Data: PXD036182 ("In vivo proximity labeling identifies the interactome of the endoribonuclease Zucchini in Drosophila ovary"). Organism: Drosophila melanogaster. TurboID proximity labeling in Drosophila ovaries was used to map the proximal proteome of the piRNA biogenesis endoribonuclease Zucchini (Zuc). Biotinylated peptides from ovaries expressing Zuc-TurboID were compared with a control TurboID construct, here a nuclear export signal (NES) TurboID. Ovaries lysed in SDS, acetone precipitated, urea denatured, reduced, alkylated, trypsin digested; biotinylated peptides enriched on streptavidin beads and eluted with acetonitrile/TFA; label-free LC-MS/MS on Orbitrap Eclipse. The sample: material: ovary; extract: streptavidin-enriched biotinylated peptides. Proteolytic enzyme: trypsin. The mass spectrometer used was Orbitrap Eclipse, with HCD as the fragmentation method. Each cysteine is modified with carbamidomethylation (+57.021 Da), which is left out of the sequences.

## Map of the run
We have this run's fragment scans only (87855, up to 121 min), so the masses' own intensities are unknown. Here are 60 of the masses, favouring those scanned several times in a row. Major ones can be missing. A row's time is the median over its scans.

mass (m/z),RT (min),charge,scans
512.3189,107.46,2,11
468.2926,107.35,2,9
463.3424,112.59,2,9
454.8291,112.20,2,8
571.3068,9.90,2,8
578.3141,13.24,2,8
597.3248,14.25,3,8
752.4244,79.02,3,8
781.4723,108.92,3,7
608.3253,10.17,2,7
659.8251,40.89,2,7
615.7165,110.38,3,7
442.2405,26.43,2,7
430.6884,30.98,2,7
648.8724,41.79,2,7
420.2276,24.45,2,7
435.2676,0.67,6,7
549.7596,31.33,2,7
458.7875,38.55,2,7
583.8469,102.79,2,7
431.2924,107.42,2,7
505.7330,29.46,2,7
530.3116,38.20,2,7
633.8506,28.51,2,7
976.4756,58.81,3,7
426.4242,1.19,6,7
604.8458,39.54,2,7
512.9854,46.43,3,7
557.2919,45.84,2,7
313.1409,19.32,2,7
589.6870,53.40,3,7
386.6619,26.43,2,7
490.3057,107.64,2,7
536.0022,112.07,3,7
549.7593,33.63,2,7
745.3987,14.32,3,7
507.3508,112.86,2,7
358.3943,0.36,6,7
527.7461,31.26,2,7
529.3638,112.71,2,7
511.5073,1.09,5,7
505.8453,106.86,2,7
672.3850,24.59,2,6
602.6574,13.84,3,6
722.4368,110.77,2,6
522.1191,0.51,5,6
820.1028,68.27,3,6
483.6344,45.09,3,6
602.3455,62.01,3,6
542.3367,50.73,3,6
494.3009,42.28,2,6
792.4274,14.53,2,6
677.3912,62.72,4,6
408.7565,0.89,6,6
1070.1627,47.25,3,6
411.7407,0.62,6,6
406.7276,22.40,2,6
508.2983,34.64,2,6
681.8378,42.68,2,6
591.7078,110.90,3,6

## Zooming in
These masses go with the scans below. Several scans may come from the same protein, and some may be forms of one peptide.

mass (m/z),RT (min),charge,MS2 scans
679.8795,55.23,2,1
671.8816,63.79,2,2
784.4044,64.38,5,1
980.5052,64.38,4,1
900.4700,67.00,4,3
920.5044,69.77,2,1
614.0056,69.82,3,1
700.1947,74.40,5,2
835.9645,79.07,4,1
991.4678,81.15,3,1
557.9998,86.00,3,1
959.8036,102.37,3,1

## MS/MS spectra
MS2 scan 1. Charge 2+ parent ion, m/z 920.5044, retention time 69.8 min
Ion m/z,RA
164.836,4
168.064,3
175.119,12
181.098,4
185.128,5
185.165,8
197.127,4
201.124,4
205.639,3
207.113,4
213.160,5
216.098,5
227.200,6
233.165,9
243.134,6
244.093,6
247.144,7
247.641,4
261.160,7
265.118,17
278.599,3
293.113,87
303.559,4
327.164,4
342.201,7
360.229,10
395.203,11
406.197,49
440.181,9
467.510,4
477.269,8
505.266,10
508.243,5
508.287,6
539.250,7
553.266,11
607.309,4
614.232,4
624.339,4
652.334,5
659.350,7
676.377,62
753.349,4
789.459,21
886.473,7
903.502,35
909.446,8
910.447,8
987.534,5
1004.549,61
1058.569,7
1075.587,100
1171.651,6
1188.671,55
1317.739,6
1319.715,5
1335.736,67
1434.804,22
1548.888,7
Matched peaks:
| m/z | ion |
|---|---|
| 175.12 | y(1) +R |
| 395.20 | y(3) +GY |
| 508.29 | y(4) +L |
| 676.38 | y(6) +PA |
| 789.46 | y(7) +I |
| 903.50 | y(8) +N |
| 1004.55 | y(9) +T |
| 1075.59 | y(10) +A |
| 1188.67 | y(11) +L |
| 1335.74 | y(12) +F |
| 1434.80 | y(13) +V |
| 293.11 | b(2) +YE |
| 406.20 | b(3) +I |
| 505.27 | b(4) +V |
| 652.33 | b(5) +F |
| 659.35 | y(6)-NH3 |
| 886.47 | y(8)-NH3 |
| 987.53 | y(9)-NH3 |
| 1058.57 | y(10)-NH3 |
| 1171.65 | y(11)-NH3 |
| 1317.74 | y(12)-H2O |
| 265.12 | a(2) |
| 477.27 | a(4) |
| 624.34 | a(5) |
| 185.13 | internal-LA |
| 185.17 | internal-IV-CO |
| 213.16 | internal-IV |
| 216.10 | internal-TN |
| 233.17 | internal-FL-CO |
| 243.13 | internal-EI |
| 247.14 | internal-VF |
| 261.16 | internal-FL |
| 342.20 | internal-EIV |
| 360.23 | internal-IVF |
Best match: YEIVFLATNIPALGYR (very high)

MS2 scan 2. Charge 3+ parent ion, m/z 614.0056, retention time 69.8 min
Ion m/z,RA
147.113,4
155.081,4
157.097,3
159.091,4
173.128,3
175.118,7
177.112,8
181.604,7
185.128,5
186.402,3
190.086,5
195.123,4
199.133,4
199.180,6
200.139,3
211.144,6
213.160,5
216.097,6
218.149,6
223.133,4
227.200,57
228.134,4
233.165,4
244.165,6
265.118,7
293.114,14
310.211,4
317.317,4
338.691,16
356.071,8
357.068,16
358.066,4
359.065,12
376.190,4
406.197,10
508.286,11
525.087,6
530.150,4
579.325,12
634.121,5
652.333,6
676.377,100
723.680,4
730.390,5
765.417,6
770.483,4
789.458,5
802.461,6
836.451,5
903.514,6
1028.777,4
The same neutral mass as scan 1, at another charge and at about the same time. Recurring here: that scan's b(2), b(3), b(5), y(1), y(4), y(6) and y(7).
Matched peaks:
| m/z | ion |
|---|---|
| 175.12 | y(1) +R |
| 508.29 | y(4) +LGY |
| 579.33 | y(5) +A |
| 676.38 | y(6) +P |
| 338.69 | y(6)++ |
| 789.46 | y(7) +I |
| 293.11 | b(2) +YE |
| 406.20 | b(3) +I |
| 652.33 | b(5) +VF |
| 765.42 | b(6) +L |
| 836.45 | b(7) +A |
| 265.12 | a(2) |
| 185.13 | internal-LA |
| 200.14 | internal-NI-CO |
| 211.14 | internal-IP |
| 213.16 | internal-IV |
| 216.10 | internal-TN |
| 228.13 | internal-NI |
Best match: YEIVFLATNIPALGYR (very high)

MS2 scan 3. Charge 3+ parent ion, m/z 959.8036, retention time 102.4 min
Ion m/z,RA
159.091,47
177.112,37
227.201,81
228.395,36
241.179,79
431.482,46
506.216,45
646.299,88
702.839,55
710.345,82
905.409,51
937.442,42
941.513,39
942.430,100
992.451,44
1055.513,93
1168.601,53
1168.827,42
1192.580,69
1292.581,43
Matched peaks:
| m/z | ion |
|---|---|
| 710.35 | y(7) |
| 942.43 | y(9) +TM |
| 1055.51 | y(10) +L |
| 1168.60 | y(11) +L |
| 905.41 | b(8) |
| 646.30 | b(12)++ |
| 702.84 | b(13)++ +I |
Best match: VHEQDAPQISDAIMTALLTMFNSSAGK isolated at M+2 (high)

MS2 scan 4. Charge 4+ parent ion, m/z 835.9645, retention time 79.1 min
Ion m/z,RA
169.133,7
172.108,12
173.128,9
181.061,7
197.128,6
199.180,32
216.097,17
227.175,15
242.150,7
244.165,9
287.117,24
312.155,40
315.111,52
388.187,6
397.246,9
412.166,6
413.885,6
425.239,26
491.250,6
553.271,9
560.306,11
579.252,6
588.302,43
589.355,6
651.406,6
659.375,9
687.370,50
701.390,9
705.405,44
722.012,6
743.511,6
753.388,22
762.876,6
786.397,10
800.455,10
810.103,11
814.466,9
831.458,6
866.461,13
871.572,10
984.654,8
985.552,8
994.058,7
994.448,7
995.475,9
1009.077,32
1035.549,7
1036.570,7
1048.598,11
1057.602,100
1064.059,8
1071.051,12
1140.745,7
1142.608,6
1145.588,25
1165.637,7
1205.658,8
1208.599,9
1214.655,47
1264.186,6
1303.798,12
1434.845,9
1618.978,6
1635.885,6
Matched peaks:
| m/z | ion |
|---|---|
| 743.51 | y(6) |
| 871.57 | y(7) +Q |
| 984.65 | y(8) +L |
| 1140.75 | y(10) +GV |
| 1303.80 | y(11) +Y |
| 1434.85 | y(12) +M |
| 1618.98 | y(14) +AL |
| 1009.08 | y(18)++ |
| 1057.60 | y(19)++ +P |
| 705.41 | y(19)+++ |
| 1214.66 | y(22)++ +PGC |
| 810.10 | y(22)+++ |
| 1264.19 | y(23)++ +V |
| 227.18 | b(2) +II |
| 651.41 | b(6) |
| 814.47 | b(7) +Y |
| 1048.60 | y(19)-H2O++ |
| 1205.66 | y(22)-H2O++ |
| 199.18 | a(2) |
| 831.46 | precursor-H2O++++ |
| 169.13 | internal-PV-CO |
| 197.13 | internal-PV |
| 242.15 | internal-LQ |
| 312.16 | internal-PVD |
| 315.11 | internal-PGC |
| 412.17 | internal-PGCP |
| 425.24 | internal-IPVD |
| 491.25 | internal-VDIY |
| 588.30 | internal-PVDIY |
| 687.37 | internal-PVDIYV |
Best match: IIPVDIYVPGCPPTAEALMYGVLQLQKKVK (high)

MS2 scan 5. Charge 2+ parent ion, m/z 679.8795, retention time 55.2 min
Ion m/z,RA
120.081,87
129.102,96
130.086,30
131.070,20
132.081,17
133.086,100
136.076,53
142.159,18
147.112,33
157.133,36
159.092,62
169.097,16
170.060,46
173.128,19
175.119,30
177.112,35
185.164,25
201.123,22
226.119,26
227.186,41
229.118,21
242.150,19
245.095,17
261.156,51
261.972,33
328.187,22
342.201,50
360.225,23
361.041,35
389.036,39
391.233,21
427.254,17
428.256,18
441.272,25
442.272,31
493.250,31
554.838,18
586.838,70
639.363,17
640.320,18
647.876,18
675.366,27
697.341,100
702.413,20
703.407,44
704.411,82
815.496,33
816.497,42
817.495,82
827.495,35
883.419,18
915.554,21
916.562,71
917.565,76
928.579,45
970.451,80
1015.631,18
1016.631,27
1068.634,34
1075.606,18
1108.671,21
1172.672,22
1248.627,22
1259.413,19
Matched peaks:
| m/z | ion |
|---|---|
| 147.11 | y(1) +K |
| 261.16 | y(2) +N |
| 360.23 | y(3) +V |
| 702.41 | y(6) +QTL |
| 815.50 | y(7) +I |
| 928.58 | y(8) +L |
| 1075.61 | y(9) +M(ox) |
| 1172.67 | y(10) +P |
| 586.84 | y(10)++ |
| 129.10 | y(1)-H2O |
| 130.09 | y(1)-NH3 |
| 1108.67 | y(10)-CH4SO |
| 554.84 | y(10)-CH4SO++ |
| 647.88 | precursor-CH4SO++ |
| 159.09 | imm(W) |
Best match: WPM(ox)LIQTLVNK (very high)
Another precursor seems to contribute: LDIVVIGSVVVSR/2 at m/z 678.42, with y(1) 175.12, b(2) 229.12, b(3) 342.20, b(4) 441.27, y(7) 703.41, y(8) 816.50, y(9) 915.55

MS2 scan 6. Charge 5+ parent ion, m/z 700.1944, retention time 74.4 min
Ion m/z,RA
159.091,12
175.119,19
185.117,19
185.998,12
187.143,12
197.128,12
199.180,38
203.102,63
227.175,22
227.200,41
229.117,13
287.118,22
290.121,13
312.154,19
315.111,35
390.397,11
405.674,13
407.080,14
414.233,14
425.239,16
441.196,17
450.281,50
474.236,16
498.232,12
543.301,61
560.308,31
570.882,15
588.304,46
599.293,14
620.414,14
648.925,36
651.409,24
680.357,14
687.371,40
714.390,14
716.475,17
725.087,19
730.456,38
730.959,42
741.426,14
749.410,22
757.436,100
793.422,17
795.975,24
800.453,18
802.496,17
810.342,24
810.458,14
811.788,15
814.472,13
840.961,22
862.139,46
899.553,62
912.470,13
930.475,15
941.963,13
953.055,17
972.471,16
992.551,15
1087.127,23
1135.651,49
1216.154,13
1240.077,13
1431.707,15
Compared with scan 4, the neutral mass is about 156.11 Da heavier. The peaks in common include that scan's b(2), b(6) and b(7). Shifted by that mass, divided by the ion's charge: scan 4's y(18)++ to 1087.13 (y(19)++ here), y(19)++ to 1135.65 (y(20)++ here), y(19)+++ to 757.44 (y(20)+++ here), y(22)+++ to 862.14 (y(23)+++ here).
Matched peaks:
| m/z | ion |
|---|---|
| 175.12 | y(1) +R |
| 570.88 | y(9)++ |
| 620.41 | y(10)++ +V |
| 648.93 | y(11)++ +G |
| 730.46 | y(12)++ +Y |
| 795.98 | y(13)++ +M |
| 1087.13 | y(19)++ |
| 725.09 | y(19)+++ |
| 1135.65 | y(20)++ +P |
| 757.44 | y(20)+++ |
| 862.14 | y(23)+++ +PGC |
| 227.18 | b(2) +II |
| 651.41 | b(6) |
| 814.47 | b(7) +Y |
| 199.18 | a(2) |
| 312.15 | internal-PVD |
| 315.11 | internal-PGC |
| 425.24 | internal-IPVD |
| 588.30 | internal-PVDIY |
| 687.37 | internal-PVDIYV |
| 730.96 | y(12)++ iso1 |
Best match: IIPVDIYVPGCPPTAEALMYGVLQLQKKVKR (high)

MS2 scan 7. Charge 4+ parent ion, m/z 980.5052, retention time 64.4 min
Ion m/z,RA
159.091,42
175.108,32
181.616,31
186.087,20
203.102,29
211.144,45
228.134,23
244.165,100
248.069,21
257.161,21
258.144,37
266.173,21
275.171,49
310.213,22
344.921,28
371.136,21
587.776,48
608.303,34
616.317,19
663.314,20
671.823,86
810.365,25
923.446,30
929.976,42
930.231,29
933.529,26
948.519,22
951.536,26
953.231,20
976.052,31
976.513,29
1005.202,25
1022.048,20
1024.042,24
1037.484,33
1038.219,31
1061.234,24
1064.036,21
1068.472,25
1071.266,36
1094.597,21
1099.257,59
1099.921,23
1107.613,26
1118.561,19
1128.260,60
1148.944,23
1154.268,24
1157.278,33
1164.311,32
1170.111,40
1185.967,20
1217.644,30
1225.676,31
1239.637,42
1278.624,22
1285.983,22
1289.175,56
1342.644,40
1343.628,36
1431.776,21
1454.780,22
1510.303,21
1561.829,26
Matched peaks:
| m/z | ion |
|---|---|
| 275.17 | y(2) +QK |
| 608.30 | y(5) +AFD |
| 810.37 | y(7) +SD |
| 923.45 | y(8) +I |
| 1037.48 | y(9) +N |
| 587.78 | y(10)++ +H |
| 1342.64 | y(12) +PA |
| 671.82 | y(12)++ |
| 1061.23 | y(29)+++ |
| 1185.97 | y(33)+++ |
| 203.10 | b(2) +TT |
| 1024.04 | b(19)++ |
| 257.16 | y(2)-H2O |
| 258.14 | y(2)-NH3 |
| 663.31 | y(12)-NH3++ |
| 175.11 | a(2) |
Best match: TTCSSSLAVQLSKVRESVLIISTDPAHNISDAFDQK isolated at M+1 (high)

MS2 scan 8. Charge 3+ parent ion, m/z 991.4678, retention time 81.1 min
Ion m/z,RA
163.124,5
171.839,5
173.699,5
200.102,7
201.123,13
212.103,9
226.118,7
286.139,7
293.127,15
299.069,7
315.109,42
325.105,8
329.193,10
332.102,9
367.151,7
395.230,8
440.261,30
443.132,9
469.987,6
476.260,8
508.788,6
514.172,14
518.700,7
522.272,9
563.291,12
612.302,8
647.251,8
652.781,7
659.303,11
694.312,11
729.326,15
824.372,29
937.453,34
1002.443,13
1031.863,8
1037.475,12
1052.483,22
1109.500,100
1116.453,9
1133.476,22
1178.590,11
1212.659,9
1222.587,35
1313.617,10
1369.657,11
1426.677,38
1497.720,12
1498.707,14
Matched peaks:
| m/z | ion |
|---|---|
| 329.19 | y(3) +GPR |
| 476.26 | y(4) +F |
| 563.29 | y(5) +S |
| 824.37 | y(7) +CT |
| 937.45 | y(8) +L |
| 1052.48 | y(9) +D |
| 1109.50 | y(10) +G |
| 1222.59 | y(11) +I |
| 1369.66 | y(12) +F |
| 1426.68 | y(13) +G |
| 1497.72 | y(14) +A |
| 1002.44 | b(10) |
| 1133.48 | b(11) +M |
| 1116.45 | b(11)-NH3 |
| 200.10 | internal-AQ |
| 286.14 | internal-IGD |
Best match: IAQEGDVSDSMLASAAGFIGDLCTSFGPR (high)

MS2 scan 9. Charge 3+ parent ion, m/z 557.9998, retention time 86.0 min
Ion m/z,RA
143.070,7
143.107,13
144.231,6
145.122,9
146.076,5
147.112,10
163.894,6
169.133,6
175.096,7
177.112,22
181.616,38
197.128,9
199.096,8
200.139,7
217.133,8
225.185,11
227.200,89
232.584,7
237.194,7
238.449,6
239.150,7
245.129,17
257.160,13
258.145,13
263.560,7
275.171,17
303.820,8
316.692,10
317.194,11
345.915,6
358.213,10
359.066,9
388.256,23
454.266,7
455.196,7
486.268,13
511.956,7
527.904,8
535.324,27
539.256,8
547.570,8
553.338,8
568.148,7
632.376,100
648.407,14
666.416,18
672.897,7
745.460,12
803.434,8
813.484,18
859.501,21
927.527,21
Matched peaks:
| m/z | ion |
|---|---|
| 147.11 | y(1) +K |
| 275.17 | y(2) +Q |
| 388.26 | y(3) +I |
| 535.32 | y(4) +F |
| 632.38 | y(5) +P |
| 316.69 | y(5)++ |
| 745.46 | y(6) +L |
| 859.50 | y(7) +N |
| 197.13 | b(2) +VP |
| 553.34 | b(6) |
| 666.42 | b(7) +L |
| 813.48 | b(8) +F |
| 927.53 | b(9) +N |
| 257.16 | y(2)-H2O |
| 258.15 | y(2)-NH3 |
| 648.41 | b(7)-H2O |
| 169.13 | a(2) |
| 217.13 | internal-PF-CO |
| 245.13 | internal-PF |
| 358.21 | internal-LPF |
| 454.27 | internal-PVLGS |
| 486.27 | internal-PFIQ |
Best match: VPVLGSLFNLPFIQK (very high)

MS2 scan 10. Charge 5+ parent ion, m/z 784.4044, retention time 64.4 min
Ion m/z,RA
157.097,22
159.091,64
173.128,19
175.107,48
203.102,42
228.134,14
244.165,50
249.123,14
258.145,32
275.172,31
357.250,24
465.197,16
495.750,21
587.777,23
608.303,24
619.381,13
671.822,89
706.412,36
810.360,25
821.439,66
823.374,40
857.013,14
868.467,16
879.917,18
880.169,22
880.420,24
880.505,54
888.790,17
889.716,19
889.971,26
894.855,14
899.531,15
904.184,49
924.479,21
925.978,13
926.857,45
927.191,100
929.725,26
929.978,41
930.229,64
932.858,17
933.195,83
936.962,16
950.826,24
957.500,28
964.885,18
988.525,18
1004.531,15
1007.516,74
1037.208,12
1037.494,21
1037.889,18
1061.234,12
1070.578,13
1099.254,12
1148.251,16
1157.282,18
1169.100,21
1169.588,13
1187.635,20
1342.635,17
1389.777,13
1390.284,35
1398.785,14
Matched peaks:
| m/z | ion |
|---|---|
| 275.17 | y(2) +QK |
| 608.30 | y(5) +AFD |
| 810.36 | y(7) +SD |
| 1037.49 | y(9) +NI |
| 587.78 | y(10)++ +H |
| 1342.64 | y(12) +PA |
| 671.82 | y(12)++ |
| 823.37 | y(15)++ +STD |
| 879.92 | y(16)++ +I |
| 1004.53 | y(27)+++ |
| 1061.23 | y(29)+++ +AV |
| 203.10 | b(2) +TT |
| 258.15 | y(2)-NH3 |
| 175.11 | a(2) |
| 880.42 | y(16)++ iso1 |
Best match: TTCSSSLAVQLSKVRESVLIISTDPAHNISDAFDQK (high)

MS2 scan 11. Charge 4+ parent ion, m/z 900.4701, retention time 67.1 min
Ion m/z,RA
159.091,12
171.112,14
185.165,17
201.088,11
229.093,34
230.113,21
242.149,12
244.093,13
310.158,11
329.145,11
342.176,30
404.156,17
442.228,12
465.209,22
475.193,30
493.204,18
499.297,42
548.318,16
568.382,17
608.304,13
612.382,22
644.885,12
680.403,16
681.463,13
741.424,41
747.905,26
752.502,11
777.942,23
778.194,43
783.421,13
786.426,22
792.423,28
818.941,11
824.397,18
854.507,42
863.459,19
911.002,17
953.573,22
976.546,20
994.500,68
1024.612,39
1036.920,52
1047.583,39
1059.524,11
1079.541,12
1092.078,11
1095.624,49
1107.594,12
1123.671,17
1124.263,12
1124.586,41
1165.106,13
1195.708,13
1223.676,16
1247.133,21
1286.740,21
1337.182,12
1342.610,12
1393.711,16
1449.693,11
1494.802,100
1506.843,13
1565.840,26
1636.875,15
Matched peaks:
| m/z | ion |
|---|---|
| 499.30 | y(4) |
| 612.38 | y(5) +L |
| 741.42 | y(6) +E |
| 854.51 | y(7) +I |
| 953.57 | y(8) +V |
| 1024.61 | y(9) +A |
| 1123.67 | y(10) +V |
| 1286.74 | y(11) +Y |
| 1124.26 | y(31)+++ |
| 229.09 | b(2) +NN |
| 342.18 | b(3) +I |
| 242.15 | internal-ALG |
Best match: NNILAALGTENTRPSCAAQCVAYVAVIELPINR (high)

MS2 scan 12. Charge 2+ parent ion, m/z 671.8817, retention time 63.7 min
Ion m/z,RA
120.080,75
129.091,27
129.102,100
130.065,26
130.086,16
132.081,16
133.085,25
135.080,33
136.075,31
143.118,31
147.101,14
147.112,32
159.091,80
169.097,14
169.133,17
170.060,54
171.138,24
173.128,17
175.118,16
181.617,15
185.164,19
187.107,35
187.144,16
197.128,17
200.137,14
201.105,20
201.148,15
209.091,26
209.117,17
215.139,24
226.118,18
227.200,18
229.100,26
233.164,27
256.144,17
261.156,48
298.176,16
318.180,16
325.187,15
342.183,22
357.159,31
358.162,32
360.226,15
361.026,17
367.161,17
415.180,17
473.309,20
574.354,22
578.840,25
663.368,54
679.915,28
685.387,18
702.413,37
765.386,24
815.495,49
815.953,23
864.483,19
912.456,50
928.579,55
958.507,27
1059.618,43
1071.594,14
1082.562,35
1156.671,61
Against scan 5, this peptide measures about 16.00 Da lighter. The peaks in common include scan 5's y(1), y(2), y(3), y(6), y(7) and y(8). Shifted by that mass, divided by the ion's charge: that scan's y(9) to 1059.62, y(10) to 1156.67, y(10)++ to 578.84.
Matched peaks:
| m/z | ion |
|---|---|
| 147.11 | y(1) +K |
| 261.16 | y(2) +N |
| 360.23 | y(3) +V |
| 473.31 | y(4) +L |
| 574.35 | y(5) +T |
| 702.41 | y(6) +Q |
| 815.50 | y(7) +I |
| 928.58 | y(8) +L |
| 1059.62 | y(9) +M |
| 1156.67 | y(10) +P |
| 578.84 | y(10)++ |
| 415.18 | b(3) +WPM |
| 129.10 | y(1)-H2O |
| 130.09 | y(1)-NH3 |
| 685.39 | y(6)-NH3 |
| 256.14 | a(2) |
| 663.37 | precursor-NH3++ |
| 342.18 | internal-PML |
| 159.09 | imm(W) |
Best match: WPMLIQTLVNK (very high)
Another precursor seems to contribute: IFGIFGQYLER/2 at m/z 671.86, with y(1) 175.12, b(3) 318.18, y(6) 765.39, y(7) 912.46, y(9) 1082.56

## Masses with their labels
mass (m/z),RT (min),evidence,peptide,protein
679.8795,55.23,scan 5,WPM(ox)LIQTLVNK,Fs(2)Ket
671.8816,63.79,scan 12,WPMLIQTLVNK,Fs(2)Ket
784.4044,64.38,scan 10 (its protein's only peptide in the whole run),TTCSSSLAVQLSKVRESVLIISTDPAHNISDAFDQK,CG1598 (rests on one peptide)
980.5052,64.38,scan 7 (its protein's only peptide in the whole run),TTCSSSLAVQLSKVRESVLIISTDPAHNISDAFDQK isolated at M+1,CG1598 (rests on one peptide)
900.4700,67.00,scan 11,NNILAALGTENTRPSCAAQCVAYVAVIELPINR,Fs(2)Ket
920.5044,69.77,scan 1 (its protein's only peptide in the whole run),YEIVFLATNIPALGYR,LManII (rests on one peptide)
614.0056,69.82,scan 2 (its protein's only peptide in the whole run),YEIVFLATNIPALGYR,LManII (rests on one peptide)
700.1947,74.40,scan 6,IIPVDIYVPGCPPTAEALMYGVLQLQKKVKR,ND-20
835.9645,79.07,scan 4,IIPVDIYVPGCPPTAEALMYGVLQLQKKVK,ND-20
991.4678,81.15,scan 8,IAQEGDVSDSMLASAAGFIGDLCTSFGPR,Fs(2)Ket
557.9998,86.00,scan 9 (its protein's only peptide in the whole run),VPVLGSLFNLPFIQK,"Uncharacterized protein, isoform B (Q59E43) (rests on one peptide)"
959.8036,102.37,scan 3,VHEQDAPQISDAIMTALLTMFNSSAGK isolated at M+2,Fs(2)Ket

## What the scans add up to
- Scans 3, 5, 8, 11 and 12: 4 peptides of Importin subunit beta (Fs(2)Ket, O18388). These scans cover residues 99-142, 600-626 and 810-838 of its 884 residues.
- Scans 4 and 6: 2 peptides of Probable NADH dehydrogenase [ubiquinone] iron-sulfur protein 7, mitochondrial (ND-20, Q9VXK7). These scans cover residues 181-211 of its 221 residues.